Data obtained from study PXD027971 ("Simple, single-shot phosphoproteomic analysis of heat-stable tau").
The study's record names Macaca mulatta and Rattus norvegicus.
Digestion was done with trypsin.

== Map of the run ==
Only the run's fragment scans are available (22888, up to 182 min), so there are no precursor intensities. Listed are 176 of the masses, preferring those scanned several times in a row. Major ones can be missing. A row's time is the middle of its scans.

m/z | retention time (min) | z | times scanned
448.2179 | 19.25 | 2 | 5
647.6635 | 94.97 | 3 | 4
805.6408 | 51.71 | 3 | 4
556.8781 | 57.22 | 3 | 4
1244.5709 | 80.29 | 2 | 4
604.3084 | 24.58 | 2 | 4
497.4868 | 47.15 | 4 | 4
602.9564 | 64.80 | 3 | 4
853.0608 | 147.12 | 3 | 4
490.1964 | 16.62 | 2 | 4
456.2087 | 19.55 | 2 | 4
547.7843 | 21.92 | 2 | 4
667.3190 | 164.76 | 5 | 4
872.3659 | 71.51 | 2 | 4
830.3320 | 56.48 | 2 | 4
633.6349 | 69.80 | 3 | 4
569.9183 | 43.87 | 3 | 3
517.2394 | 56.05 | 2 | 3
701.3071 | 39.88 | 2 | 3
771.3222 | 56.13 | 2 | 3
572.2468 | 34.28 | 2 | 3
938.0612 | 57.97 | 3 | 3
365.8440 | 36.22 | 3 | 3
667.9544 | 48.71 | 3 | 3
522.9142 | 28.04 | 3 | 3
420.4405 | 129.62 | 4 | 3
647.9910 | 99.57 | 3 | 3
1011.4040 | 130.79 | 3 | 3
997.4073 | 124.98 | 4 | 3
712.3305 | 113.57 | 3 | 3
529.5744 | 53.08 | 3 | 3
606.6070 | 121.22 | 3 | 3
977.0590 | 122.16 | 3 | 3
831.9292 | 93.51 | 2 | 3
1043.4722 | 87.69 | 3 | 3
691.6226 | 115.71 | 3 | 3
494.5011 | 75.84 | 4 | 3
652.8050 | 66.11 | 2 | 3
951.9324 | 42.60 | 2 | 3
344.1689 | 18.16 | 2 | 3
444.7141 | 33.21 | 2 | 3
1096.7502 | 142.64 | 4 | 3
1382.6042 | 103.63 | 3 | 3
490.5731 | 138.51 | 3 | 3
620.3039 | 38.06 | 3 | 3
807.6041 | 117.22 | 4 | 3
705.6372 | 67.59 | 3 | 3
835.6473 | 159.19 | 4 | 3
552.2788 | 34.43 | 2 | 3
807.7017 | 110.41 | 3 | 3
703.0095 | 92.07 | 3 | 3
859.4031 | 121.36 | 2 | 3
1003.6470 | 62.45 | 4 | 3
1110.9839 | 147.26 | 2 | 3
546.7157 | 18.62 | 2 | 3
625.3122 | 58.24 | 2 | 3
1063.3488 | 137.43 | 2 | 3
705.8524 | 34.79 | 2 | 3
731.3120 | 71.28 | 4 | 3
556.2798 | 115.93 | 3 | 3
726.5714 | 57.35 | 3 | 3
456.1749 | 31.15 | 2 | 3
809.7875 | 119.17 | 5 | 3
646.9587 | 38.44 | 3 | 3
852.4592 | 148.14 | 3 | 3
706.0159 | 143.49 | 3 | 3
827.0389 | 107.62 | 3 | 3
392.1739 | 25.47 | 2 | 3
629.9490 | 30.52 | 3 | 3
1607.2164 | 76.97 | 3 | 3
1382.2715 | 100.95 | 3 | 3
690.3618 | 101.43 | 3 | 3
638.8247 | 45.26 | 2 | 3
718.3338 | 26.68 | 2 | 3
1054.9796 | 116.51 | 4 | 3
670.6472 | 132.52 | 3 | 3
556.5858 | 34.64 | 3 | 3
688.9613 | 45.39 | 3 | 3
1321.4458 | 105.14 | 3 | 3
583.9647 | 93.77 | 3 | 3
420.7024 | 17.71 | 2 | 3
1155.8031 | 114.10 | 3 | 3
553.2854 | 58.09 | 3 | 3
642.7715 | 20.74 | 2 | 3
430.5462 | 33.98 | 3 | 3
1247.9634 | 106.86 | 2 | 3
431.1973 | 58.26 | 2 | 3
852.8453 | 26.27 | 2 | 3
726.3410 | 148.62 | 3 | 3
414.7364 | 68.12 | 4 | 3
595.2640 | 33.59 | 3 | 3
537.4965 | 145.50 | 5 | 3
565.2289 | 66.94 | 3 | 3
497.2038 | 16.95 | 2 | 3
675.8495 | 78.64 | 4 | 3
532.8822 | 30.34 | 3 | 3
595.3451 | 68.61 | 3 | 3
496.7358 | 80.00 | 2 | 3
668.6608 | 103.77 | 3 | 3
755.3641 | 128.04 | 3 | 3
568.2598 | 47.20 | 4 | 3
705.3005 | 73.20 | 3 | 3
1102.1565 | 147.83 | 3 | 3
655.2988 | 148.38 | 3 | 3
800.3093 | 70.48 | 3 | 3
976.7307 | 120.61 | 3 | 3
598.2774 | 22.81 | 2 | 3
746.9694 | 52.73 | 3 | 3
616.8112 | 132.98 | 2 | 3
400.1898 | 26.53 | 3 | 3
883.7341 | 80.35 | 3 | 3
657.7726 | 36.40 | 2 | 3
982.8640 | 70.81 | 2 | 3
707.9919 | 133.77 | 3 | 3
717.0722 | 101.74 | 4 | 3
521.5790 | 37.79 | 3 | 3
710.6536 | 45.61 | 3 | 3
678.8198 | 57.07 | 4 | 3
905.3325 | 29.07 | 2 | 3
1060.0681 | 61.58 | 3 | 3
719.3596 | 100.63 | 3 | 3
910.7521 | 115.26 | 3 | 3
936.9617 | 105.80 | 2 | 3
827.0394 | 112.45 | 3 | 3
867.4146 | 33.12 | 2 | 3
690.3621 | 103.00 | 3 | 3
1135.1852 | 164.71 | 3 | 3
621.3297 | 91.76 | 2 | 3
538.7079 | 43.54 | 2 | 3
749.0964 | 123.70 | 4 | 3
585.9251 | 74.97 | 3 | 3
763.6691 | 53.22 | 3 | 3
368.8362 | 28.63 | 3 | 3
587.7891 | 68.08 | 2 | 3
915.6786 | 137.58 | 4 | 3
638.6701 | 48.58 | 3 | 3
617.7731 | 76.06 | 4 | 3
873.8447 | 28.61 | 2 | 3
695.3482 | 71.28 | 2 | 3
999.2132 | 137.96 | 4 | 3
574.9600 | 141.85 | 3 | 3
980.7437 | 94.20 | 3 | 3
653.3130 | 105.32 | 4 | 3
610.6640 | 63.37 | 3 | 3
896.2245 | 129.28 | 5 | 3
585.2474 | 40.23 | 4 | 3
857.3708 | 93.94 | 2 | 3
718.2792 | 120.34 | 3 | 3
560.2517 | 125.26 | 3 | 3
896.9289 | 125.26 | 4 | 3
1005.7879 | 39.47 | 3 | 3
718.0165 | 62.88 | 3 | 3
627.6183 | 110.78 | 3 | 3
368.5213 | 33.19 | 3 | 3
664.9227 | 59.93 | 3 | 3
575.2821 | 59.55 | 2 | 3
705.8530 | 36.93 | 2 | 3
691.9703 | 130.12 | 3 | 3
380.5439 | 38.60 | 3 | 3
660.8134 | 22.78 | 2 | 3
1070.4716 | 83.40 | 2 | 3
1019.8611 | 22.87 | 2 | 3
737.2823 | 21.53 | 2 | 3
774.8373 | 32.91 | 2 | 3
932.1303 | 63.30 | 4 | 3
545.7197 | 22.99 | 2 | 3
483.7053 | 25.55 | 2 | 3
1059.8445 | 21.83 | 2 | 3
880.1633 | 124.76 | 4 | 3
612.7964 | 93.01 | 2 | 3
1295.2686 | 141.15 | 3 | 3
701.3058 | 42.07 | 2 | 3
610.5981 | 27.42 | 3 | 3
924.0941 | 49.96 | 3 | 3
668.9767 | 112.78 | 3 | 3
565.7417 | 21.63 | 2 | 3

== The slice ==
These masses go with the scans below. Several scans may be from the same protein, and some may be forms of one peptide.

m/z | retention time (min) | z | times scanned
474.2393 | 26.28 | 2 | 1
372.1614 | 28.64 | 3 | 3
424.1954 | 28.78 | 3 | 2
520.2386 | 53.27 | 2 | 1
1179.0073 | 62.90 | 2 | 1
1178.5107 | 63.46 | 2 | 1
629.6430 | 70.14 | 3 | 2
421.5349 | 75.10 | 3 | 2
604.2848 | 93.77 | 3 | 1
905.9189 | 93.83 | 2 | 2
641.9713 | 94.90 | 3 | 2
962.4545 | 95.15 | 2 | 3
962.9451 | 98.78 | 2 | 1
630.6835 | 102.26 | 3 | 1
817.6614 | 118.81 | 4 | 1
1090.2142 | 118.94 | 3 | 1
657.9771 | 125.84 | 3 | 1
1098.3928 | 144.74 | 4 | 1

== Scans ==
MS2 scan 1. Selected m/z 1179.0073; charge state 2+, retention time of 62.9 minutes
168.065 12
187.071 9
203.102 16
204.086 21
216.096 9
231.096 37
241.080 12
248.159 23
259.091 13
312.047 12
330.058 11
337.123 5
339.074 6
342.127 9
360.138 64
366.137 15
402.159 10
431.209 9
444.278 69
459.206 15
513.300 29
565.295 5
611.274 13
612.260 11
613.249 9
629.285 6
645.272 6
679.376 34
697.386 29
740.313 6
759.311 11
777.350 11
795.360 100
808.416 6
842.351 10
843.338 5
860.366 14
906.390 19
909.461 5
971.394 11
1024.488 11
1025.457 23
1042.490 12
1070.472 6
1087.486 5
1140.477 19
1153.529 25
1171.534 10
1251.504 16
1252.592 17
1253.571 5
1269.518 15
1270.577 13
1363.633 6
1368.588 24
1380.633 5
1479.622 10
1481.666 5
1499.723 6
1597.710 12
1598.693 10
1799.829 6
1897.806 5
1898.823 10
Explained peaks: {"187.071": "int. GE", "203.102": "a2", "216.096": "int. NT", "231.096": "b2", "241.080": "int. EE-18", "248.159": "y2", "259.091": "int. EE", "342.127": "b3-18", "360.138": "b3", "402.159": "int. GENT", "431.209": "a4", "444.278": "y4", "459.206": "b4", "513.300": "y5-98", "611.274": "y5", "645.272": "b6", "697.386": "y7-98", "740.313": "y13-17^2", "759.311": "b7", "777.350": "y7-18", "795.360": "y7", "842.351": "b8-18", "843.338": "b8-17", "860.366": "b8", "906.390": "y8-18", "971.394": "b9-17", "1025.457": "y9", "1087.486": "b10", "1140.477": "y10", "1171.534": "y11-98", "1251.504": "y11-18", "1269.518": "y11", "1368.588": "y12", "1479.622": "y13-17", "1499.723": "y14-98", "1799.829": "y17-98", "1897.806": "y17", "1898.823": "y17 iso1"}
Interpretation: TEEVGENTQVEDTEPSS(ph)PVTK selected as M+1 0.99
From: TP53-binding protein 1 (Tp53bp1, F1M842, Rattus norvegicus)

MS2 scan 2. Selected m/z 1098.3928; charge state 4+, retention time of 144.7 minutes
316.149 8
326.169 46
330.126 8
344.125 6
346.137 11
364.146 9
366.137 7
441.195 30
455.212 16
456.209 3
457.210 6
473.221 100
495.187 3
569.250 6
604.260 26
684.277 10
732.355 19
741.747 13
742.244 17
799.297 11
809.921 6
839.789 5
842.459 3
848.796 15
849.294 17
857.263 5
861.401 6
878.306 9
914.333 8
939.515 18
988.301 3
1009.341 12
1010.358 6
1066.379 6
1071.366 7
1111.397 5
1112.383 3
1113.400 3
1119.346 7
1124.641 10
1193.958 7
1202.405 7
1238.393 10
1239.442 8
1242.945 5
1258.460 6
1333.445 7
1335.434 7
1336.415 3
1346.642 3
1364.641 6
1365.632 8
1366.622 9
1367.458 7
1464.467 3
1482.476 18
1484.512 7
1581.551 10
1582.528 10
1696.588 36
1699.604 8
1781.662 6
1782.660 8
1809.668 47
Explained peaks: {"326.169": "int. DLP", "330.126": "int. DVD", "344.125": "int. MPD", "346.137": "b3-18", "364.146": "b3", "441.195": "int. PEVD", "455.212": "y4-18", "457.210": "int. MPDL", "473.221": "y4", "495.187": "b4", "569.250": "int. PEVDGA", "604.260": "y5", "732.355": "y6", "741.747": "b13^2", "742.244": "b13^2 iso1", "839.789": "b15-18^2", "848.796": "b15^2", "849.294": "b15^2 iso1", "861.401": "y7", "878.306": "b7", "1009.341": "b8", "1066.379": "b9", "1258.460": "y10", "1367.458": "b12", "1464.467": "b13-18", "1482.476": "b13", "1484.512": "y12-17", "1581.551": "b14", "1696.588": "b15", "1781.662": "a16", "1782.660": "a16 iso1", "1809.668": "b16"}
Interpretation: FSEMMDHMGGDEDVDLPEVDGADDDS(ph)QDS(ph)DDEKMPDLE 0.90
From: Prostaglandin E synthase 3 (Ptges3, P83868, Rattus norvegicus)

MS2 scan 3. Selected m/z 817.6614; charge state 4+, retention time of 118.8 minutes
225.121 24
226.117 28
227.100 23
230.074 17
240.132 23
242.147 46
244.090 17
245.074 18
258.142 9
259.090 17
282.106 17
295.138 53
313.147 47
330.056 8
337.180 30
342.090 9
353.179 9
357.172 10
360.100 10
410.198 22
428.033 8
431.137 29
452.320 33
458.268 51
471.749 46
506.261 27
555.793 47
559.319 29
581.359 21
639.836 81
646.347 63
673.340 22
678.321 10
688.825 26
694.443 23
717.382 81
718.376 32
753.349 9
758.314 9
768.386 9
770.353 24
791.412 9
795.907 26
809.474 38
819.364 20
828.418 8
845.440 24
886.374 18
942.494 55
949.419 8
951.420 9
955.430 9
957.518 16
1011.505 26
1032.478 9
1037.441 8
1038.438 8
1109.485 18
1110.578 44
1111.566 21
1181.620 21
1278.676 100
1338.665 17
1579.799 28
Explained peaks: {"225.121": "b2-17", "226.117": "int. QP", "240.132": "int. EK-18", "242.147": "b2", "244.090": "int. QD", "245.074": "int. DE", "258.142": "int. EK", "295.138": "int. PSQ-18", "313.147": "int. PSQ", "342.090": "int. DDE-18", "357.172": "b3", "360.100": "int. DDE", "410.198": "int. PSQP", "431.137": "int. DDEA", "452.320": "int. KPLL", "458.268": "y4", "471.749": "y9^2", "506.261": "y10-98^2", "555.793": "y11-98^2", "559.319": "y5", "639.836": "y13-98^2", "646.347": "y6", "688.825": "y13^2", "717.382": "y7", "795.907": "y16-98^2", "828.418": "y8-17", "845.440": "y8", "886.374": "b8", "942.494": "y9", "957.518": "y19-98^2", "1011.505": "y10-98", "1109.485": "y10", "1110.578": "y11-98", "1181.620": "y12-98", "1278.676": "y13-98", "1579.799": "b14"}
Interpretation: LQDDEAVDIEKPLLPSQPAVS(ph)PQASTPVSR 0.99
From: TP53-binding protein 1 (Tp53bp1, F1M842, Rattus norvegicus)

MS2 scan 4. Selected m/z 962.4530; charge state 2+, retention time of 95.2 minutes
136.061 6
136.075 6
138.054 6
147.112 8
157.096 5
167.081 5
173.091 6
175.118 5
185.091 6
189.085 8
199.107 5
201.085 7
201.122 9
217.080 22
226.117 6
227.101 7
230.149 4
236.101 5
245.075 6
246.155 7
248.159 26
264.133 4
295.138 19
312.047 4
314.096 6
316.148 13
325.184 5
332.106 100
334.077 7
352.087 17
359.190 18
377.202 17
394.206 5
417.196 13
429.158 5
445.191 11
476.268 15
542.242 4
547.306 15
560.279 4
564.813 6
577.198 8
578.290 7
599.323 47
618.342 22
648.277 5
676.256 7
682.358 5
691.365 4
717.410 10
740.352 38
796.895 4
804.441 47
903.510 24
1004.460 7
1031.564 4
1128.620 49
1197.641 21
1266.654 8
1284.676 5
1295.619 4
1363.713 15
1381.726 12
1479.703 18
Explained peaks: {"147.112": "y1", "157.096": "int. PS-28", "167.081": "int. PS-18", "185.091": "int. PS", "189.085": "a2", "217.080": "b2", "226.117": "int. PQ", "230.149": "y2-18", "245.075": "int. ED", "248.159": "y2", "314.096": "b3-18", "325.184": "int. PQV", "332.106": "b3", "334.077": "int. PSS(ph)-18", "352.087": "int. PSS(ph)", "359.190": "y3-18", "377.202": "y3", "417.196": "a4", "445.191": "b4", "476.268": "y4", "542.242": "b5", "547.306": "y5", "564.813": "y11^2", "577.198": "int. PSS(ph)PQ", "599.323": "y12-98^2", "618.342": "y6", "691.365": "y14-98^2", "717.410": "y7", "740.352": "y14^2", "796.895": "y15^2", "804.441": "y8", "903.510": "y9", "1031.564": "y10", "1128.620": "y11", "1197.641": "y12-98", "1284.676": "y13-98", "1295.619": "y12", "1381.726": "y14-98", "1479.703": "y14"}
Interpretation: SEDLPSS(ph)PQVSVAAVETK 0.99
From: TP53-binding protein 1 (Tp53bp1, F1M842, Rattus norvegicus)

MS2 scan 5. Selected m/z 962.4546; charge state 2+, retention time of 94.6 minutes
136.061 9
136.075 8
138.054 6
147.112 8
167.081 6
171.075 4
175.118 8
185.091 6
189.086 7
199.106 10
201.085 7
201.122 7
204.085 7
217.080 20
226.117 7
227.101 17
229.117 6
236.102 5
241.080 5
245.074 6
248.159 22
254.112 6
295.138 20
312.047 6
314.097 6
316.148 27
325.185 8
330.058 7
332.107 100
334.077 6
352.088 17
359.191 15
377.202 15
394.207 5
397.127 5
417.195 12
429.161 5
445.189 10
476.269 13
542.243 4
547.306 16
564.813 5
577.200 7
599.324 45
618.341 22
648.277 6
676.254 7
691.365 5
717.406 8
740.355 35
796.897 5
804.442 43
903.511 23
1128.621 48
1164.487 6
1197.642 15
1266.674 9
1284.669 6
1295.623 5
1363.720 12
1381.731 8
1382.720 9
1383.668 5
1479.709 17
Same precursor as scan 4. The peaks in common include scan 4's y8, y9, y11, y11^2, y12, y14, y14^2 and y15^2.
Explained peaks: {"147.112": "y1", "167.081": "int. PS-18", "185.091": "int. PS", "189.086": "a2", "201.122": "int. DL-28", "217.080": "b2", "226.117": "int. PQ", "229.117": "int. DL", "245.074": "int. ED", "248.159": "y2", "314.097": "b3-18", "325.185": "int. PQV", "332.107": "b3", "334.077": "int. PSS(ph)-18", "352.088": "int. PSS(ph)", "359.191": "y3-18", "377.202": "y3", "417.195": "a4", "445.189": "b4", "476.269": "y4", "542.243": "b5", "547.306": "y5", "564.813": "y11^2", "577.200": "int. PSS(ph)PQ", "599.324": "y12-98^2", "618.341": "y6", "691.365": "y14-98^2", "717.406": "y7", "740.355": "y14^2", "796.897": "y15^2", "804.442": "y8", "903.511": "y9", "1128.621": "y11", "1197.642": "y12-98", "1284.669": "y13-98", "1295.623": "y12", "1381.731": "y14-98", "1479.709": "y14"}
Interpretation: SEDLPSS(ph)PQVSVAAVETK 0.98
From: TP53-binding protein 1 (Tp53bp1, F1M842, Rattus norvegicus)

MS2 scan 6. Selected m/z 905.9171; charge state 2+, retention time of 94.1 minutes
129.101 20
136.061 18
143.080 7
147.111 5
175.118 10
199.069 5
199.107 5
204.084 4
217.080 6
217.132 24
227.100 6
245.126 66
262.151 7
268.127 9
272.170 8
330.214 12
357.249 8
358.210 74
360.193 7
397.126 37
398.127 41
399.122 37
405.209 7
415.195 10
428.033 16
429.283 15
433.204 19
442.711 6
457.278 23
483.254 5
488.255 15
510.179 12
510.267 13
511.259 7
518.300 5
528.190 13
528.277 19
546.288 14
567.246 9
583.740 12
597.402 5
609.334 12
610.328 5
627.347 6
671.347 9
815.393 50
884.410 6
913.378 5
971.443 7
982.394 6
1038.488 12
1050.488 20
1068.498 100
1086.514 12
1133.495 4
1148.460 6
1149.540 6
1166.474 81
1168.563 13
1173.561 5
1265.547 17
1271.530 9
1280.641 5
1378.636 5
Explained peaks: {"175.118": "y1", "268.127": "b3-18", "358.210": "int. PFI", "360.193": "y3", "405.209": "a4", "415.195": "b4-18", "433.204": "b4", "442.711": "y8-98^2", "457.278": "int. PFIV", "488.255": "y4", "528.277": "b5-18", "546.288": "b5", "583.740": "y10^2", "627.347": "b6-18", "815.393": "y7", "884.410": "y8-98", "971.443": "y9-98", "982.394": "y8", "1068.498": "y10-98", "1148.460": "y10-18", "1166.474": "y10", "1265.547": "y11", "1280.641": "y12-98", "1378.636": "y12"}
Interpretation: STPFIVPSS(ph)PTEQGQR 0.90
From: TP53-binding protein 1 (Tp53bp1, F1M842, Rattus norvegicus)

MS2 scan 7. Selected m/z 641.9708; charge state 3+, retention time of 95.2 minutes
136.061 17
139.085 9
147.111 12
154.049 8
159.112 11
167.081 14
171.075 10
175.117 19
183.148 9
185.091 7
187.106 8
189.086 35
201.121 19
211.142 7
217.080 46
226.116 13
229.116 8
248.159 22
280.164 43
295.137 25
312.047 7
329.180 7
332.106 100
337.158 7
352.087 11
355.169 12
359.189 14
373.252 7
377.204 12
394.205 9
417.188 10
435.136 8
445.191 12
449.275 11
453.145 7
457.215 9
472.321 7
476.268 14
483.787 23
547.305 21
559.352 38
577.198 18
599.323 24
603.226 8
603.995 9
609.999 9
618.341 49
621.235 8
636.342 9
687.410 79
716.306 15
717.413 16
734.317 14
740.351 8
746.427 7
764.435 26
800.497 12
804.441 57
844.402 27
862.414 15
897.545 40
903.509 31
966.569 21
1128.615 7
The same neutral mass as scan 4, in a different charge state and at about the same time. Recurring here: that scan's y4, y5, y6, y7, y8, y9, y11 and y14^2.
Explained peaks: {"147.111": "y1", "189.086": "a2", "217.080": "b2", "248.159": "y2", "329.180": "int. SVAA", "332.106": "b3", "352.087": "int. PSS(ph)", "359.189": "y3-18", "377.204": "y3", "445.191": "b4", "476.268": "y4", "547.305": "y5", "577.198": "int. PSS(ph)PQ", "599.323": "y12-98^2", "618.341": "y6", "717.413": "y7", "740.351": "y14^2", "804.441": "y8", "903.509": "y9", "1128.615": "y11"}
Interpretation: SEDLPSS(ph)PQVSVAAVETK 0.95
From: TP53-binding protein 1 (Tp53bp1, F1M842, Rattus norvegicus)

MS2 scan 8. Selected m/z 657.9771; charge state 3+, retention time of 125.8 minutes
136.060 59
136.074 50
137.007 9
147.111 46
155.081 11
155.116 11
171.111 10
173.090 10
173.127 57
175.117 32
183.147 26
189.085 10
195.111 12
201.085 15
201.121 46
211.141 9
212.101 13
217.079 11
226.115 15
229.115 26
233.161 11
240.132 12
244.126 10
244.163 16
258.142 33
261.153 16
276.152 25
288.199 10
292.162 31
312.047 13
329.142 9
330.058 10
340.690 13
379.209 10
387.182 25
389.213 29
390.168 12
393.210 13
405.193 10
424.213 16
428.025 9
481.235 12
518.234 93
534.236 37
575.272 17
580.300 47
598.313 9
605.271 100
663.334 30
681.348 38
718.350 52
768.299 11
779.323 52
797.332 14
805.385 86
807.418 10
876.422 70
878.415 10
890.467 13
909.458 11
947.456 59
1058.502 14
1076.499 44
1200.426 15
Explained peaks: {"147.111": "y1", "171.111": "int. LG", "173.090": "int. EA-28", "173.127": "int. VT-28", "189.085": "b2", "201.085": "int. EA", "201.121": "int. VT", "229.115": "int. VE", "258.142": "y2-18", "276.152": "y2", "329.142": "b4-98", "387.182": "y3-18", "405.193": "y3", "534.236": "y4", "598.313": "b7-98", "605.271": "y5", "718.350": "y6", "779.323": "b8-18", "797.332": "b8", "805.385": "y7", "876.422": "y8", "947.456": "y9", "1076.499": "y10"}
Interpretation: TSS(ph)ALGVTVEAASLAEEEK 0.80; else TS(ph)SALGVTVEAASLAEEEK 0.10
Localization is not certain.
From: TP53-binding protein 1 (Tp53bp1, F1M842, Rattus norvegicus)

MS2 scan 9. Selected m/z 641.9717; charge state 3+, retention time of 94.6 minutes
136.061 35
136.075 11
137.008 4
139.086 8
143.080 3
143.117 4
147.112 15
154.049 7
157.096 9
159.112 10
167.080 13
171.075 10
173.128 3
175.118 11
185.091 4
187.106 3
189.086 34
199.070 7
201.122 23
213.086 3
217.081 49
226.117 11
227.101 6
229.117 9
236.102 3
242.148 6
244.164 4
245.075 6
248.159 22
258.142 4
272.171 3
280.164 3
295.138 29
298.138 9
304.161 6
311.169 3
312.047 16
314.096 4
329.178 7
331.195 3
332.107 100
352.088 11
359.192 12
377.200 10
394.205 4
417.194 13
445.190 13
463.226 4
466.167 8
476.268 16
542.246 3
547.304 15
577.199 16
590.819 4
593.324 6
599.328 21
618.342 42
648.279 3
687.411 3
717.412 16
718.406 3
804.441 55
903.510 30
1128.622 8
The same neutral mass as scan 5, in a different charge state and at about the same time. The peaks in common include scan 5's y3, y4, y5, y6, y7, y8, y9 and y11.
Explained peaks: {"143.080": "int. AA", "147.112": "y1", "157.096": "int. PS-28", "159.112": "int. VS-28", "167.080": "int. PS-18", "185.091": "int. PS", "187.106": "int. VS", "189.086": "a2", "199.070": "b2-18", "201.122": "int. DL-28", "217.081": "b2", "226.117": "int. PQ", "229.117": "int. DL", "242.148": "int. VAA", "245.075": "int. ED", "248.159": "y2", "258.142": "int. SVA", "314.096": "b3-18", "329.178": "int. SVAA", "332.107": "b3", "352.088": "int. PSS(ph)", "359.192": "y3-18", "377.200": "y3", "417.194": "a4", "445.190": "b4", "476.268": "y4", "542.246": "b5", "547.304": "y5", "577.199": "int. PSS(ph)PQ", "599.328": "y12-98^2", "618.342": "y6", "717.412": "y7", "804.441": "y8", "903.510": "y9", "1128.622": "y11"}
Interpretation: SEDLPSS(ph)PQVSVAAVETK 0.90; else SEDLPS(ph)SPQVSVAAVETK 0.05
Localization is not certain.
From: TP53-binding protein 1 (Tp53bp1, F1M842, Rattus norvegicus)

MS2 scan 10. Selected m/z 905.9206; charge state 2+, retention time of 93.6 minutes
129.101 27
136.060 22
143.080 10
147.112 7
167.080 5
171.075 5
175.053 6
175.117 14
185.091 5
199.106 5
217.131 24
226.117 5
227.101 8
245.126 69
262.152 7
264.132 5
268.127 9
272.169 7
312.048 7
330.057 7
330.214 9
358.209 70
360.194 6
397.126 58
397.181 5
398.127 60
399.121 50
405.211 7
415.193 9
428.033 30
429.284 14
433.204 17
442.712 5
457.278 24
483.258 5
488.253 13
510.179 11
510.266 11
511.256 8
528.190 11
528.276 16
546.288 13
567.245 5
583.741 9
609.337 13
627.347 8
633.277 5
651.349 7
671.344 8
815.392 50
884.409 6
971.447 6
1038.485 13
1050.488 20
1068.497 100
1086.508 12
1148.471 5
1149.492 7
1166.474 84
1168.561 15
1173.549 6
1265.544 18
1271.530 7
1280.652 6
The same precursor as scan 6. Shared peaks include that scan's b5, y1, y3, y4, y7, y10, y10^2 and y11.
Explained peaks: {"171.075": "b2-18", "175.117": "y1", "268.127": "b3-18", "358.209": "int. PFI", "360.194": "y3", "405.211": "a4", "415.193": "b4-18", "433.204": "b4", "442.712": "y8-98^2", "457.278": "int. PFIV", "488.253": "y4", "528.276": "b5-18", "546.288": "b5", "583.741": "y10^2", "627.347": "b6-18", "633.277": "y11^2", "815.392": "y7", "884.409": "y8-98", "971.447": "y9-98", "1068.497": "y10-98", "1148.471": "y10-18", "1166.474": "y10", "1265.544": "y11", "1280.652": "y12-98"}
Interpretation: STPFIVPSS(ph)PTEQGQR 0.98
From: TP53-binding protein 1 (Tp53bp1, F1M842, Rattus norvegicus)

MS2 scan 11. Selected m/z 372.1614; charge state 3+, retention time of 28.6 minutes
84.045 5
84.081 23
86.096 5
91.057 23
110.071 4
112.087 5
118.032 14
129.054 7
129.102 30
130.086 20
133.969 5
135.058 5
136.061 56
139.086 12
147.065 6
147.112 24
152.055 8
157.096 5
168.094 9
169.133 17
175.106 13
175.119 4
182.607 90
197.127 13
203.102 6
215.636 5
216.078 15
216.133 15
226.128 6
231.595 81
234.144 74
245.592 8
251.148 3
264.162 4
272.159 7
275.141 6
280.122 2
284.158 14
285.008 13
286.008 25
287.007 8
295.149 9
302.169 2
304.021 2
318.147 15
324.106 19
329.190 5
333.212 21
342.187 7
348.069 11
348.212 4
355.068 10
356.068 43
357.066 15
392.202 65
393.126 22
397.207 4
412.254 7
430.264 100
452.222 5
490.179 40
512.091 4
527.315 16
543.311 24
Explained peaks: {"84.081": "imm(K-17)", "112.087": "imm(R-17)", "129.102": "y1-18", "130.086": "y1-17", "147.112": "y1", "215.636": "y4^2", "216.133": "y2-18", "226.128": "b2-98", "234.144": "y2", "245.592": "b4-98^2", "264.162": "y5^2", "284.158": "int. PVS", "324.106": "b2", "333.212": "y3", "393.126": "b3-98", "412.254": "y4-18", "430.264": "y4", "490.179": "b4-98", "527.315": "y5"}
Interpretation: S(ph)RS(ph)PPPVSK 0.99
From: Serine/arginine-rich splicing factor 2 (Srsf2, Q6PDU1, Rattus norvegicus)

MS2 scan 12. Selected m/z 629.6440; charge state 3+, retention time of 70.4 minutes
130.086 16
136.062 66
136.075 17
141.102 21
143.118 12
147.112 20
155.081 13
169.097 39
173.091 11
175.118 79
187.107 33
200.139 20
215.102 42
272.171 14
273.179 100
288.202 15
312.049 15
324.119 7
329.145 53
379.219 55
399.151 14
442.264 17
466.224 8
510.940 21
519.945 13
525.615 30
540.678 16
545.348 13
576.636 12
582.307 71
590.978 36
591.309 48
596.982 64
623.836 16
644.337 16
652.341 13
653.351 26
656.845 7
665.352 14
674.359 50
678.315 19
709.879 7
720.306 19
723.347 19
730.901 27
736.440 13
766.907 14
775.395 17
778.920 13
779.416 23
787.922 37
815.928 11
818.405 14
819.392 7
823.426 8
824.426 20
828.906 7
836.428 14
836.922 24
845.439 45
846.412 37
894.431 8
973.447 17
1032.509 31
Explained peaks: {"136.075": "imm(Y)", "175.118": "y1", "187.107": "a2", "215.102": "b2", "273.179": "y4^2", "329.145": "b3", "379.219": "y6^2", "545.348": "y4", "596.982": "parent-98^3", "623.836": "y10-98^2", "674.359": "y11-98^2", "723.347": "y11^2", "730.901": "y12-98^2", "787.922": "y13-98^2", "845.439": "y14-98^2", "894.431": "y14^2", "1032.509": "b9-98"}
Interpretation: VDNLTYRTS(ph)PDTLRR 0.90; else VDNLTYRT(ph)SPDTLRR 0.05
Localization is not certain.
From: Serine/arginine-rich splicing factor 2 (Srsf2, Q6PDU1, Rattus norvegicus)

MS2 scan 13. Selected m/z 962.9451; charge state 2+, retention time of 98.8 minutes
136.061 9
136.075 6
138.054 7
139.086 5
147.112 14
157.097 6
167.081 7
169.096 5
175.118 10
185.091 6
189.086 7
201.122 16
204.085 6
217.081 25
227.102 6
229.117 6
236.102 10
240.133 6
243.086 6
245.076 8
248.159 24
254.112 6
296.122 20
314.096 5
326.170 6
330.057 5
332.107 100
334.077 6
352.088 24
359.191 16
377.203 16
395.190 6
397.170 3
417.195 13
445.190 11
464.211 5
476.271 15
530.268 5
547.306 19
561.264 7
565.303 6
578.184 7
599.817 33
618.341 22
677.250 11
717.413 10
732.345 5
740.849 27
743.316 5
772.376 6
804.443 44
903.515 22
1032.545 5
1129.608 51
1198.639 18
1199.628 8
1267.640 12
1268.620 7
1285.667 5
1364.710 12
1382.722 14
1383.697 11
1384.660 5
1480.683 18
Relative to scan 5, the neutral mass is about 0.98 Da heavier. The peaks in common include scan 5's y2, y3, y4, y5, y6, y7, y8 and y9. Moved by the same mass, divided by the ion's charge: scan 5's y11 to 1129.608, y11^2 to 565.303, y14 to 1480.683, y14^2 to 740.849.
Explained peaks: {"147.112": "y1", "157.097": "int. SP-28", "167.081": "int. SP-18", "185.091": "int. SP", "189.086": "a2", "201.122": "int. DL-28", "217.081": "b2", "227.102": "int. PQ(deam)", "229.117": "int. DL", "245.076": "int. ED", "248.159": "y2", "314.096": "b3-18", "326.170": "int. DLP", "332.107": "b3", "334.077": "int. PS(ph)S-18", "352.088": "int. PS(ph)S", "359.191": "y3-18", "377.203": "y3", "417.195": "a4", "445.190": "b4", "476.271": "y4", "547.306": "y5", "565.303": "y11^2", "578.184": "int. PS(ph)SPQ(deam)", "599.817": "y12-18^2", "618.341": "y6", "677.250": "int. PS(ph)SPQ(deam)V", "717.413": "y7", "732.345": "y14-17^2", "740.849": "y14^2", "804.443": "y8", "903.515": "y9", "1032.545": "y10", "1129.608": "y11", "1198.639": "y12-18", "1199.628": "y12-17", "1285.667": "y13-98", "1382.722": "y14-98", "1480.683": "y14"}
Interpretation: SEDLPS(ph)SPQ(deam)VSVAAVETK 0.90
From: TP53-binding protein 1 (Tp53bp1, F1M842, Rattus norvegicus)

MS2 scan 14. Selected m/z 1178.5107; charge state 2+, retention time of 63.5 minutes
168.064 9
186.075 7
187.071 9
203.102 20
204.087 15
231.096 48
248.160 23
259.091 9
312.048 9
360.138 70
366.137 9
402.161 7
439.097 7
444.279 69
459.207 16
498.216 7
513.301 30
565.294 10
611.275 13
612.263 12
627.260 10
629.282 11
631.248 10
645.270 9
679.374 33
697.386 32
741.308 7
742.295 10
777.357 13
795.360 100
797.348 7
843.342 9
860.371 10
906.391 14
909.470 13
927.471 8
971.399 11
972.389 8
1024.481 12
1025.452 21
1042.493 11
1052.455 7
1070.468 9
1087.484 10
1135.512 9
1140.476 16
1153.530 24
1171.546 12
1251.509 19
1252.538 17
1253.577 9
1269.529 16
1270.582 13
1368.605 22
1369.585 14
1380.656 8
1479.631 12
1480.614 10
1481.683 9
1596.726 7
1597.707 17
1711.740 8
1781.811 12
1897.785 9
Explained peaks: {"187.071": "int. GE", "203.102": "a2", "231.096": "b2", "248.160": "y2", "259.091": "int. EE", "360.138": "b3", "402.161": "int. GENT", "444.279": "y4", "459.207": "b4", "498.216": "b5-18", "513.301": "y5-98", "611.275": "y5", "627.260": "b6-18", "645.270": "b6", "697.386": "y7-98", "741.308": "b7-18", "742.295": "b7-17", "777.357": "y7-18", "795.360": "y7", "843.342": "b8-17", "860.371": "b8", "906.391": "y8-18", "927.471": "y9-98", "971.399": "b9-17", "1025.452": "y9", "1042.493": "y10-98", "1070.468": "b10-17", "1087.484": "b10", "1140.476": "y10", "1171.546": "y11-98", "1251.509": "y11-18", "1269.529": "y11", "1368.605": "y12", "1479.631": "y13-17", "1597.707": "y14", "1711.740": "y15", "1897.785": "y17"}
Interpretation: TEEVGENTQVEDTEPSS(ph)PVTK 0.99
From: TP53-binding protein 1 (Tp53bp1, F1M842, Rattus norvegicus)

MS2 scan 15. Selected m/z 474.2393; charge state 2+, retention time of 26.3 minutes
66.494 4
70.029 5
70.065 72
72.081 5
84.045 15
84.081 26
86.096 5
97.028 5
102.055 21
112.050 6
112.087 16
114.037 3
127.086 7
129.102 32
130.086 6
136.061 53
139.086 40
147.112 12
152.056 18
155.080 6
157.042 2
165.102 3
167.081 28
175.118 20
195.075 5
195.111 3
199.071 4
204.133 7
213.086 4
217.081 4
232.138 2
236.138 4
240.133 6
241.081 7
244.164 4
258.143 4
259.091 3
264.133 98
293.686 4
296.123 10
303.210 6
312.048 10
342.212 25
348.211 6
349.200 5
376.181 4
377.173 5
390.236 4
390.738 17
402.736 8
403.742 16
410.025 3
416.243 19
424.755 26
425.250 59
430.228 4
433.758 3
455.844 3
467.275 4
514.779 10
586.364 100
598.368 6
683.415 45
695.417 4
Explained peaks: {"70.065": "imm(P)", "72.081": "imm(V)", "84.081": "imm(K-17)", "112.087": "imm(R-17)", "167.081": "b2-98", "175.118": "y1", "195.111": "int. PP", "264.133": "b3-98", "293.686": "y5^2", "303.210": "y2", "342.212": "y6^2", "390.738": "y7^2", "425.250": "parent-98^2", "586.364": "y5", "683.415": "y6"}
Interpretation: S(ph)PPPVSKR 0.95
From: Serine/arginine-rich splicing factor 2 (Srsf2, Q6PDU1, Rattus norvegicus)

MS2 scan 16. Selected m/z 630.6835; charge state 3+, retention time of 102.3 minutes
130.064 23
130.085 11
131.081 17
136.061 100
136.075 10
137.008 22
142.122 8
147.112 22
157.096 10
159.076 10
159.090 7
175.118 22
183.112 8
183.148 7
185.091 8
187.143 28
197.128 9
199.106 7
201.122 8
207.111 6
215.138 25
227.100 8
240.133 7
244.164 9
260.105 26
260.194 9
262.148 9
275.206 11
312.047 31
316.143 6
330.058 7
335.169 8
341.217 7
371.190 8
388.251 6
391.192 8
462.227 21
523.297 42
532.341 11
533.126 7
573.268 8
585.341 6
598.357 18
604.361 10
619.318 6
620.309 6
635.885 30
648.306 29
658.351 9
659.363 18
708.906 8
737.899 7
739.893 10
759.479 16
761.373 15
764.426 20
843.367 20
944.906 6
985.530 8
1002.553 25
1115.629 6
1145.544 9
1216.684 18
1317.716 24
Explained peaks: {"130.085": "y1-17", "147.112": "y1", "187.143": "a2", "197.128": "b2-18", "215.138": "b2", "275.206": "y2", "532.341": "y5", "659.363": "y12^2", "708.906": "y13^2", "759.479": "y7", "764.426": "y14-17^2", "985.530": "y9-17", "1002.553": "y9", "1115.629": "y10", "1216.684": "y11", "1317.716": "y12"}
Interpretation: LTMQVTTLNENLGTVKK 0.99
From: Early endosome antigen 1 (Eea1, A0A8I6AIN6, Rattus norvegicus)

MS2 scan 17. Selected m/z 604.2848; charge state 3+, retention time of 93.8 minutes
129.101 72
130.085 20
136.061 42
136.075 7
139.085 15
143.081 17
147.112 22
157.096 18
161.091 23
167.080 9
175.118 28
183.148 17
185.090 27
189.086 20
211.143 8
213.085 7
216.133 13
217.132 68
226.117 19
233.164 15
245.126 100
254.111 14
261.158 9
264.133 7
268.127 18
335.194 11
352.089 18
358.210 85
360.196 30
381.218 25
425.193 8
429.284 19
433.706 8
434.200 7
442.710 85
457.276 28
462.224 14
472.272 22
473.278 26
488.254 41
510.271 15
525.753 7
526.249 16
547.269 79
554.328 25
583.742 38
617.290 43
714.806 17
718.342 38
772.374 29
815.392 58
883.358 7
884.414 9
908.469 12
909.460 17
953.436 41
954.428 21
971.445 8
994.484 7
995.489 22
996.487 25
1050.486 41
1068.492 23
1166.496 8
Same neutral mass as scan 10, at another charge and at about the same time. The peaks in common include that scan's y1, y3, y4, y7 and y10^2.
Explained peaks: {"161.091": "a2", "175.118": "y1", "189.086": "b2", "268.127": "b3-18", "352.089": "int. PSS(ph)", "358.210": "int. PFI", "360.196": "y3", "442.710": "y8-98^2", "457.276": "int. PFIV", "488.254": "y4", "554.328": "int. PFIVP", "583.742": "y10^2", "617.290": "y5", "718.342": "y6", "815.392": "y7", "884.414": "y8-98", "971.445": "y9-98", "1068.492": "y10-98"}
Interpretation: STPFIVPSS(ph)PTEQGQR 0.98
From: TP53-binding protein 1 (Tp53bp1, F1M842, Rattus norvegicus)

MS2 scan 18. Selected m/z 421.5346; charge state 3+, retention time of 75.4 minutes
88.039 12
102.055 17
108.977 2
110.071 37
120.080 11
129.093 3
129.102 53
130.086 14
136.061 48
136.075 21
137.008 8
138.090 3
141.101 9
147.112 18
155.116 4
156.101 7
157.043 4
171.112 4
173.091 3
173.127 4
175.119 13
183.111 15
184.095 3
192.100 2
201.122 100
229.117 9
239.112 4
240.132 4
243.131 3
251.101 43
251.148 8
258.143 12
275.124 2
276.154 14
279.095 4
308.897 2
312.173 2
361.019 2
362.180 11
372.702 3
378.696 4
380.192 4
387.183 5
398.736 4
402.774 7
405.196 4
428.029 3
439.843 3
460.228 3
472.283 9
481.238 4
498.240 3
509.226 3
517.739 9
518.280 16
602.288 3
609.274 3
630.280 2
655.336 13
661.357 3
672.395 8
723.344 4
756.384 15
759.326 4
Explained peaks: {"88.039": "a1", "102.055": "imm(E)", "110.071": "imm(H)", "129.102": "y1-18", "130.086": "y1-17", "136.075": "imm(Y)", "147.112": "y1", "201.122": "a2", "229.117": "b2", "239.112": "int. TH", "243.131": "int. LE", "251.101": "int. DY-28", "251.148": "int. HL", "258.143": "y2-18", "276.154": "y2", "279.095": "int. DY", "362.180": "int. HLE-18", "378.696": "y6^2", "380.192": "int. HLE", "387.183": "y3-18", "405.196": "y3", "460.228": "y7^2", "481.238": "int. THLE", "509.226": "y8-17^2", "517.739": "y8^2", "518.280": "y4", "655.336": "y5", "756.384": "y6"}
Interpretation: DLDYTHLEEK 0.99
From: Early endosome antigen 1 (Eea1, A0A8I6AIN6, Rattus norvegicus)

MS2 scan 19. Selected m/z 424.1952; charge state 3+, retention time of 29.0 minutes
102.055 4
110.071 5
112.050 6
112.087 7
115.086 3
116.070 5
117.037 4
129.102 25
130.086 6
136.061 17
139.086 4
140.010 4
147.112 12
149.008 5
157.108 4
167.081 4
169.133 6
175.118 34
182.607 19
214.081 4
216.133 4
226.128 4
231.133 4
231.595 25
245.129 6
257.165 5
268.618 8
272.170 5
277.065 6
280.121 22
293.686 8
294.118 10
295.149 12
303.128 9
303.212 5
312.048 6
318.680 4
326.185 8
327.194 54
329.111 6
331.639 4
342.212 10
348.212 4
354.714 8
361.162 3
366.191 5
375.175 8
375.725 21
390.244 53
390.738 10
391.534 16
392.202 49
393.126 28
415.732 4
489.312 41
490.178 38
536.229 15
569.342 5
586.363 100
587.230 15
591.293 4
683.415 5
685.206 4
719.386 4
Compared with scan 11, the neutral mass is about 156.10 Da heavier. Moved by the same mass, divided by the ion's charge: scan 11's y1 to 303.212 (y2 here), y2 to 390.244 (y3 here), y3 to 489.312 (y4 here), y4 to 586.363 (y5 here), y4^2 to 293.686 (y5^2 here).
Explained peaks: {"112.087": "imm(R-17)", "140.010": "a1", "157.108": "y1-18", "175.118": "y1", "216.133": "int. SK", "226.128": "b2-98", "293.686": "y5^2", "294.118": "b5-98^2", "303.212": "y2", "342.212": "y6^2", "390.244": "y3", "390.738": "y7^2", "391.534": "parent-98^3", "393.126": "b3-98", "489.312": "y4", "490.178": "b4-98", "569.342": "y5-17", "586.363": "y5", "587.230": "b5-98", "683.415": "y6", "685.206": "b5"}
Interpretation: S(ph)RS(ph)PPPVSKR 0.99
From: Serine/arginine-rich splicing factor 2 (Srsf2, Q6PDU1, Rattus norvegicus)

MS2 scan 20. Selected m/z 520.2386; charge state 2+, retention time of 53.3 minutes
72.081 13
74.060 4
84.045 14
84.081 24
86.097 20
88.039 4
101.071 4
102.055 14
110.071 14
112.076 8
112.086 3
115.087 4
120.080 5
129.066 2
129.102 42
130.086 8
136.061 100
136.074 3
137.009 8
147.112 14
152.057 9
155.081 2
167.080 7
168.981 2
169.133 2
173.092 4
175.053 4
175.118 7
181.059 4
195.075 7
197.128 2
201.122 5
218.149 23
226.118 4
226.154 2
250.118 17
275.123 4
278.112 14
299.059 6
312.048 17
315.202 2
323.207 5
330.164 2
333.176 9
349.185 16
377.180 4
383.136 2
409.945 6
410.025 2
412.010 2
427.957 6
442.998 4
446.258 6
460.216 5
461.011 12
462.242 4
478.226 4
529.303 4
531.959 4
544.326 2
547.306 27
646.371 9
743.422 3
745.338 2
Explained peaks: {"72.081": "imm(V)", "74.060": "imm(T)", "84.045": "imm(E-18)", "84.081": "imm(K-17)", "86.097": "imm(L/I)", "88.039": "imm(D)", "102.055": "a1", "129.102": "y1-18", "130.086": "y1-17", "147.112": "y1", "201.122": "y2-17", "218.149": "y2", "330.164": "int. TLD", "333.176": "y3", "446.258": "y4", "547.306": "y5", "646.371": "y6", "743.422": "y7"}
Interpretation: ES(ph)PVTLDAK 0.99
From: TP53-binding protein 1 (Tp53bp1, F1M842, Rattus norvegicus)

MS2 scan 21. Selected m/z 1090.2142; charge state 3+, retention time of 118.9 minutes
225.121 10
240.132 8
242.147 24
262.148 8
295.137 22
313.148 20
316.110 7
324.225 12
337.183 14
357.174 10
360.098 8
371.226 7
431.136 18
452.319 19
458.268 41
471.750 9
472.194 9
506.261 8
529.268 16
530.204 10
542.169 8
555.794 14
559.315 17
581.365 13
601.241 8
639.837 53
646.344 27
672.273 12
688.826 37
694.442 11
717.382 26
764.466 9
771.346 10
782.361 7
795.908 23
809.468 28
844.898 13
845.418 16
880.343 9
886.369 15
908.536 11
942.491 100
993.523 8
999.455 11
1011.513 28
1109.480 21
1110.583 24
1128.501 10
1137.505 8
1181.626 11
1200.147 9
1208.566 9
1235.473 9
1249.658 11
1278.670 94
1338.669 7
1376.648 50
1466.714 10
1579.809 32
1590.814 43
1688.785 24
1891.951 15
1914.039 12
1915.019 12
Explained peaks: {"225.121": "b2-17", "242.147": "b2", "262.148": "y2", "295.137": "int. PSQ-18", "313.148": "int. PSQ", "316.110": "int. DEA", "324.225": "int. PLL", "357.174": "b3", "360.098": "int. DDE", "371.226": "int. IEK", "431.136": "int. DDEA", "452.319": "int. KPLL", "458.268": "y4", "471.750": "y9^2", "506.261": "y10-98^2", "555.794": "y11-98^2", "559.315": "y5", "601.241": "b5", "639.837": "y13-98^2", "646.344": "y6", "672.273": "b6", "688.826": "y13^2", "717.382": "y7", "771.346": "b7", "795.908": "y16-98^2", "844.898": "y16^2", "886.369": "b8", "942.491": "y9", "999.455": "b9", "1011.513": "y10-98", "1109.480": "y10", "1110.583": "y11-98", "1128.501": "b10", "1181.626": "y12-98", "1200.147": "y23-98^2", "1208.566": "y11", "1278.670": "y13-98", "1376.648": "y13", "1466.714": "b13", "1579.809": "b14", "1590.814": "y16-98", "1688.785": "y16", "1891.951": "b17", "1914.039": "y19-98"}
Interpretation: LQDDEAVDIEKPLLPSQPAVS(ph)PQASTPVSR selected as M+1 0.99
From: TP53-binding protein 1 (Tp53bp1, F1M842, Rattus norvegicus)

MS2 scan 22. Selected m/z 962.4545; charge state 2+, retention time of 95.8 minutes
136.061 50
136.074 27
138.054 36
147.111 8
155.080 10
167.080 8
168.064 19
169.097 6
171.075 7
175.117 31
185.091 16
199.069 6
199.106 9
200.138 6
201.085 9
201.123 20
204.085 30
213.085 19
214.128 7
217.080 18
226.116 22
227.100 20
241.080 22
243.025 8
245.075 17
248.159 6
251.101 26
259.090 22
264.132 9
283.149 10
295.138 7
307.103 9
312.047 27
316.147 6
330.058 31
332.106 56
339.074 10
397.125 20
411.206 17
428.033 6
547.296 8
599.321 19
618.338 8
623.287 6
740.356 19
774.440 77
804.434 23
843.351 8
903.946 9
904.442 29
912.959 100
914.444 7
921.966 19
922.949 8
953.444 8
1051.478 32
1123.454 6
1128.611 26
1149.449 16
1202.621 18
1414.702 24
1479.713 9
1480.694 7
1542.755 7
Same precursor as scan 5. The peaks in common include scan 5's y1, y2, y5, y6, y8, y11, y14 and y14^2.
Explained peaks: {"147.111": "y1", "199.069": "b2-18", "217.080": "b2", "248.159": "y2", "332.106": "b3", "547.296": "y5", "599.321": "y12-98^2", "618.338": "y6", "740.356": "y14^2", "804.434": "y8", "953.444": "parent-18^2", "1128.611": "y11", "1479.713": "y14"}
Interpretation: SEDLPSS(ph)PQVSVAAVETK 0.95; else SEDLPS(ph)SPQVSVAAVETK 0.05
Localization is not certain.
From: TP53-binding protein 1 (Tp53bp1, F1M842, Rattus norvegicus)

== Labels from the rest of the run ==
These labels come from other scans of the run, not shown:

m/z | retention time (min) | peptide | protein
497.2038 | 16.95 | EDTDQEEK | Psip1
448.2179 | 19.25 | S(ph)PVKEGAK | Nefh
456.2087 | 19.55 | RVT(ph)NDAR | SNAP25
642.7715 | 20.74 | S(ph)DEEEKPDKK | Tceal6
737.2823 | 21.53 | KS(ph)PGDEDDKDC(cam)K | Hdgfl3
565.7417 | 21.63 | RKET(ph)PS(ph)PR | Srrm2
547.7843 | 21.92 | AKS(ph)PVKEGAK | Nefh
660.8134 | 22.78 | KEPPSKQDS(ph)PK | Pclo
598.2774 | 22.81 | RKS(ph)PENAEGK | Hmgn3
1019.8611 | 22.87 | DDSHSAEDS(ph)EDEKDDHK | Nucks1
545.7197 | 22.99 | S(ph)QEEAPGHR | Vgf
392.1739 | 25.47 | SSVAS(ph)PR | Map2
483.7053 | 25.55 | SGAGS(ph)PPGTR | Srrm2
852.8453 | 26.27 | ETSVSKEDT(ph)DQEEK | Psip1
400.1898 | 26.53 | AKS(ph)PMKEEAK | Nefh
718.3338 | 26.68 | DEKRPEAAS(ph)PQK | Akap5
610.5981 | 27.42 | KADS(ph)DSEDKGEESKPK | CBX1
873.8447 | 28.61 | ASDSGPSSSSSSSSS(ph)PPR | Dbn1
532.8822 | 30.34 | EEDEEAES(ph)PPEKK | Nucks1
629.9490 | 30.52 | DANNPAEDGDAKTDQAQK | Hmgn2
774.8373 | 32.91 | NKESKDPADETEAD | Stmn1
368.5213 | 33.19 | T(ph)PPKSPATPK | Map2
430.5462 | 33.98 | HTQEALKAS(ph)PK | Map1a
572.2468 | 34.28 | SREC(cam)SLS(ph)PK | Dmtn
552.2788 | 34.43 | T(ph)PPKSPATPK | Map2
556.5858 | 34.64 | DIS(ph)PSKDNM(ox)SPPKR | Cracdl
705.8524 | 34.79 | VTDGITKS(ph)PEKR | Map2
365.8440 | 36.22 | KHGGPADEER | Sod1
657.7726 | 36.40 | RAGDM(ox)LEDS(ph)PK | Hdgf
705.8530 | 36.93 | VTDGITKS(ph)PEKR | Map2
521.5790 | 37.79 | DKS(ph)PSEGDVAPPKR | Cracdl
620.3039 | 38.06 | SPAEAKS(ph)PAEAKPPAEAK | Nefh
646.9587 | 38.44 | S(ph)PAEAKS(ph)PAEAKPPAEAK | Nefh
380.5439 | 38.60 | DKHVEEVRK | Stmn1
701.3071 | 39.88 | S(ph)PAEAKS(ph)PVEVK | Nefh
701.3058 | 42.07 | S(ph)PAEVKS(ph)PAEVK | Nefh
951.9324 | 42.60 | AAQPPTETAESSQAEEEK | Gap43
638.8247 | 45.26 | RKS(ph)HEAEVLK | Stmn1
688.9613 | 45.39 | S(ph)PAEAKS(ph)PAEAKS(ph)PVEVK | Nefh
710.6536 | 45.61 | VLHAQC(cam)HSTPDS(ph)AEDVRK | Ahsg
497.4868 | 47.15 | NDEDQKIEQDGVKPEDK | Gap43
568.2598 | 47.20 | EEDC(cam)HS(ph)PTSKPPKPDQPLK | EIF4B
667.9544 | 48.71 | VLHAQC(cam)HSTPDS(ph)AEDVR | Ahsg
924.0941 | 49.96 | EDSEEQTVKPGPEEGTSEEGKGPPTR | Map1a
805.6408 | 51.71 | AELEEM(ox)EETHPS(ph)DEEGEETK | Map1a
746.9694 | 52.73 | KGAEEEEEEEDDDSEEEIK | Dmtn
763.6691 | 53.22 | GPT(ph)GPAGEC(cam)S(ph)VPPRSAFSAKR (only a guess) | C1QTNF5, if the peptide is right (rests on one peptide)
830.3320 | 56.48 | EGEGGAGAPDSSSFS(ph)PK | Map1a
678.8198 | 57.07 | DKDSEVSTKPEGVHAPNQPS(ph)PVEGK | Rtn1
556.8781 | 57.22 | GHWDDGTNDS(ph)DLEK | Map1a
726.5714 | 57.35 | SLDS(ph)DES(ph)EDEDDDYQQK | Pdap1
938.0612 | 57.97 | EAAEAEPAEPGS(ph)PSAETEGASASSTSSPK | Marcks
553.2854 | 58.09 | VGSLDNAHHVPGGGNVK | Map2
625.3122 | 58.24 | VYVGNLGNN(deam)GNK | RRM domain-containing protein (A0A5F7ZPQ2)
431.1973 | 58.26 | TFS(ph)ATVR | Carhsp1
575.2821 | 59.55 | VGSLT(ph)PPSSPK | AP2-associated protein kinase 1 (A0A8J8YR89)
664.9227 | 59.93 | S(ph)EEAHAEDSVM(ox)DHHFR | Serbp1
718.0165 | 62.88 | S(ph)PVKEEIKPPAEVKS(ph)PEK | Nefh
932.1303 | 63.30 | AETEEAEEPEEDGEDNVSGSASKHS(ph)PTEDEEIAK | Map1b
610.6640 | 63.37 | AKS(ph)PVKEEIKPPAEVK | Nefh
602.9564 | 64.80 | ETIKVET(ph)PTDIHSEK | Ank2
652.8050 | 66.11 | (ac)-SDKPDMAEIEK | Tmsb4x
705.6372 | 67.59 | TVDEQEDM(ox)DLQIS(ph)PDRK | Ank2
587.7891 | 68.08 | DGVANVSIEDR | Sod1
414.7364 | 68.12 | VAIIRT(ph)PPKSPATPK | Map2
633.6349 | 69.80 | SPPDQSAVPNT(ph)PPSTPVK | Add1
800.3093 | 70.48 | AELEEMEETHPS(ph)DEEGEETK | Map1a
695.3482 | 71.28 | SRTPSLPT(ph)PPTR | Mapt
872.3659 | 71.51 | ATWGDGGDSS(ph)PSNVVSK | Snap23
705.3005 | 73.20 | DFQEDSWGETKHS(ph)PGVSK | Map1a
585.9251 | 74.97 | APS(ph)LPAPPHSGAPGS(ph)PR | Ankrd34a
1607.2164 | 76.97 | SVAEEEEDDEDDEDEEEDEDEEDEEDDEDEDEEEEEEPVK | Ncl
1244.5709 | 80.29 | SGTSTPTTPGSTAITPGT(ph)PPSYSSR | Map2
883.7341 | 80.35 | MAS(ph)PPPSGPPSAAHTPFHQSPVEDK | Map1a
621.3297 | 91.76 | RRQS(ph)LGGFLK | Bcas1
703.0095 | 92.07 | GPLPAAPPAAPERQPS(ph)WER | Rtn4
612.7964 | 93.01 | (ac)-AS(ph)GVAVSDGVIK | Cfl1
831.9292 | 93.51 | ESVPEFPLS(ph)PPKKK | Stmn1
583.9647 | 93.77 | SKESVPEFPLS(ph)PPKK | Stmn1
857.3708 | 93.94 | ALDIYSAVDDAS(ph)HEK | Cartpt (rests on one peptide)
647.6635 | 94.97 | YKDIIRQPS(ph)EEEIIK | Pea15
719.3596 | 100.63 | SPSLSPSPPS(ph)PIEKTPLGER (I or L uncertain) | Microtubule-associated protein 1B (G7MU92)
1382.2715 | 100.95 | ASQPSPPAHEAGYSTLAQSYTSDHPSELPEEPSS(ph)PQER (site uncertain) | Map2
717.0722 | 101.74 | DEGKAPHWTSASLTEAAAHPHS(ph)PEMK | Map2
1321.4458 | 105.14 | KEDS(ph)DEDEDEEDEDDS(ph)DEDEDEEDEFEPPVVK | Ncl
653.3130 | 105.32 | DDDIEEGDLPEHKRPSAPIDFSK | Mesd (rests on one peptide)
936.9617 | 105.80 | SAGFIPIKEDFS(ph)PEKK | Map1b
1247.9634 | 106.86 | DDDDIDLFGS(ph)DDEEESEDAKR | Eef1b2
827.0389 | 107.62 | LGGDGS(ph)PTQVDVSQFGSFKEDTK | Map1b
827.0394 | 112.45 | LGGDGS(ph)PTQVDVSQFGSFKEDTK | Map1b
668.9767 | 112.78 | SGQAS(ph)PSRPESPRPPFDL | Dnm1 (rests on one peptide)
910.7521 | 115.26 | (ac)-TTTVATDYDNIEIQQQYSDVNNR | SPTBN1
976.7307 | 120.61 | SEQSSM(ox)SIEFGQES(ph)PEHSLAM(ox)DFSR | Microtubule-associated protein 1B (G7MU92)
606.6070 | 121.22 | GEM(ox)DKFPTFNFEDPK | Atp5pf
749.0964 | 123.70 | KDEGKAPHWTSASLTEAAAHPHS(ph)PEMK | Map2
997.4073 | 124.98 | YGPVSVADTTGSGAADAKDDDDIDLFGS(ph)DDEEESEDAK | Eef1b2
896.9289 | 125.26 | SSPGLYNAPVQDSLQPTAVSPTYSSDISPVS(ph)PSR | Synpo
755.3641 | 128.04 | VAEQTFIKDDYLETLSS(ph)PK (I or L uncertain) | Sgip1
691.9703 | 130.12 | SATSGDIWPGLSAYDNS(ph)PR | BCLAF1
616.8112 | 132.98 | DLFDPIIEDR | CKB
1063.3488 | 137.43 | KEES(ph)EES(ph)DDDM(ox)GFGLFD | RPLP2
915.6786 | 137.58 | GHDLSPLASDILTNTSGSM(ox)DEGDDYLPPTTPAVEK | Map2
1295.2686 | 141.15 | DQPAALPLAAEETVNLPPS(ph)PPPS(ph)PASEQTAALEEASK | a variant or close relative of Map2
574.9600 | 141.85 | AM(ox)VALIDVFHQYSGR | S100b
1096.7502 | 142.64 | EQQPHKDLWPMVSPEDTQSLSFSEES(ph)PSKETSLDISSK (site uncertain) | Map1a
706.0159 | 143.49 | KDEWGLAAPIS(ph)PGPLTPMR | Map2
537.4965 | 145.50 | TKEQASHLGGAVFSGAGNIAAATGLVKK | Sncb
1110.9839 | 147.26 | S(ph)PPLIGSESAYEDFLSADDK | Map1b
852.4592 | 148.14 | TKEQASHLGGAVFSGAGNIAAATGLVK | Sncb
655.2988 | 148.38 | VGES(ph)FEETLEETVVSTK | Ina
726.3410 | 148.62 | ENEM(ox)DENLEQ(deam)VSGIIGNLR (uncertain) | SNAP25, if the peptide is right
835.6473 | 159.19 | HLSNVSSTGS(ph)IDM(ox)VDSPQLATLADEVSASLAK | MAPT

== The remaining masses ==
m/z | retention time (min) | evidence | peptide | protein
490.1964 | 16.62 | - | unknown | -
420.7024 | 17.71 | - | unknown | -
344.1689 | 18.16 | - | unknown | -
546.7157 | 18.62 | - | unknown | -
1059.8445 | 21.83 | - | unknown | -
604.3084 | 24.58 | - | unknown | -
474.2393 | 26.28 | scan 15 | S(ph)PPPVSKR | Srsf2
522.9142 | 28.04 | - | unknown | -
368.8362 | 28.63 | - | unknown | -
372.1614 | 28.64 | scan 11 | S(ph)RS(ph)PPPVSK | Srsf2
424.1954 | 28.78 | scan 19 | S(ph)RS(ph)PPPVSKR | Srsf2
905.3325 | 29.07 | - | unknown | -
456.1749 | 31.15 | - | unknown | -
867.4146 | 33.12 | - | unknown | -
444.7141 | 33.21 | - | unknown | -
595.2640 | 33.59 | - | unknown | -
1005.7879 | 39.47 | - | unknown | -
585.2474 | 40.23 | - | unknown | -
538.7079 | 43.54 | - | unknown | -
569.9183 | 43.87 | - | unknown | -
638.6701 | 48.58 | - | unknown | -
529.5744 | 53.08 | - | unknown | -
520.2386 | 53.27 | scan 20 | ES(ph)PVTLDAK | Tp53bp1
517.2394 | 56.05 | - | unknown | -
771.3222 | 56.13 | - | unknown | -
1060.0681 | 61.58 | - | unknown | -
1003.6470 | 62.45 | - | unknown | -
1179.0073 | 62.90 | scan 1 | TEEVGENTQVEDTEPSS(ph)PVTK selected as M+1 | Tp53bp1
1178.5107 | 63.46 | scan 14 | TEEVGENTQVEDTEPSS(ph)PVTK | Tp53bp1
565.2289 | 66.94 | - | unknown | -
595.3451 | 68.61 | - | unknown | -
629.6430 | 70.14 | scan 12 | VDNLTYRTS(ph)PDTLRR (site uncertain) | Srsf2
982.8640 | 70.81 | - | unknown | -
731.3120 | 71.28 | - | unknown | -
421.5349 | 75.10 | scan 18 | DLDYTHLEEK | Eea1
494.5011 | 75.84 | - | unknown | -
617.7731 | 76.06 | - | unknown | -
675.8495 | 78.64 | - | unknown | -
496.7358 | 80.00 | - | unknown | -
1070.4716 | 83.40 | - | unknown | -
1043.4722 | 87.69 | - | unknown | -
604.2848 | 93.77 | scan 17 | STPFIVPSS(ph)PTEQGQR | Tp53bp1
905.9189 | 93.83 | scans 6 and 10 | STPFIVPSS(ph)PTEQGQR | Tp53bp1
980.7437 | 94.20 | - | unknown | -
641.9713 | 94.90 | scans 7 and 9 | SEDLPSS(ph)PQVSVAAVETK | Tp53bp1
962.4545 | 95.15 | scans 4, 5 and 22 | SEDLPSS(ph)PQVSVAAVETK | Tp53bp1
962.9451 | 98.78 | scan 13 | SEDLPS(ph)SPQ(deam)VSVAAVETK | Tp53bp1
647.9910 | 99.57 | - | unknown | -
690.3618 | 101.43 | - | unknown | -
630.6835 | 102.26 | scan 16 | LTMQVTTLNENLGTVKK | Eea1
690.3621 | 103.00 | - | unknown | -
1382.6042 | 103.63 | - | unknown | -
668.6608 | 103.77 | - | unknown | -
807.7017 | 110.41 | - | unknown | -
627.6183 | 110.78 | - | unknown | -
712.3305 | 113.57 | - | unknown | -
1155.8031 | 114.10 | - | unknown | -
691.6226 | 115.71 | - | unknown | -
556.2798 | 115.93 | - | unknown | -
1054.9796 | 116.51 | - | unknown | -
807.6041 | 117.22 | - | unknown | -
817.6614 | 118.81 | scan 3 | LQDDEAVDIEKPLLPSQPAVS(ph)PQASTPVSR | Tp53bp1
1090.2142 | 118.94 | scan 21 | LQDDEAVDIEKPLLPSQPAVS(ph)PQASTPVSR selected as M+1 | Tp53bp1
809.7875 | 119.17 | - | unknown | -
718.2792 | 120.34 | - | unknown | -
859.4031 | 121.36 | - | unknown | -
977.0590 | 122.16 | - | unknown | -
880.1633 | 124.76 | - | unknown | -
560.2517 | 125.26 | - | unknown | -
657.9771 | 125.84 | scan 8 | TSS(ph)ALGVTVEAASLAEEEK (site uncertain) | Tp53bp1
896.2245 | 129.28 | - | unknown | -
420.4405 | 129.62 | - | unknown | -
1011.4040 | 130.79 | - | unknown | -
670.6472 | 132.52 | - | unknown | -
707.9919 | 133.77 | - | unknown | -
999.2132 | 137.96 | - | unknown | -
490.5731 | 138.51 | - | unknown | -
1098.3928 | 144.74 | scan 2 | FSEMMDHMGGDEDVDLPEVDGADDDS(ph)QDS(ph)DDEKMPDLE | Ptges3
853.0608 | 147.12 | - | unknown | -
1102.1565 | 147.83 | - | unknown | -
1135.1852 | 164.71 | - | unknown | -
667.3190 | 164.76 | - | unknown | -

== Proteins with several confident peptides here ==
- Scans 1, 3, 4, 5, 6, 7, 8, 9, 10, 13, 14, 17, 20, 21 and 22: 6 peptides of TP53-binding protein 1 (Tp53bp1, F1M842, Rattus norvegicus). These scans cover residues 121-139, 264-281, 376-391, 411-440, 538-558 and 859-867 of its 1972 residues.
- Scans 11, 12, 15 and 19: 4 peptides of Serine/arginine-rich splicing factor 2 (Srsf2, Q6PDU1, Rattus norvegicus). These scans cover residues 18-32 and 189-198 of its 221 residues.
- Scans 16 and 18: 2 peptides of Early endosome antigen 1 (Eea1, A0A8I6AIN6, Rattus norvegicus). These scans cover residues 462-471 and 1386-1402 of its 1558 residues.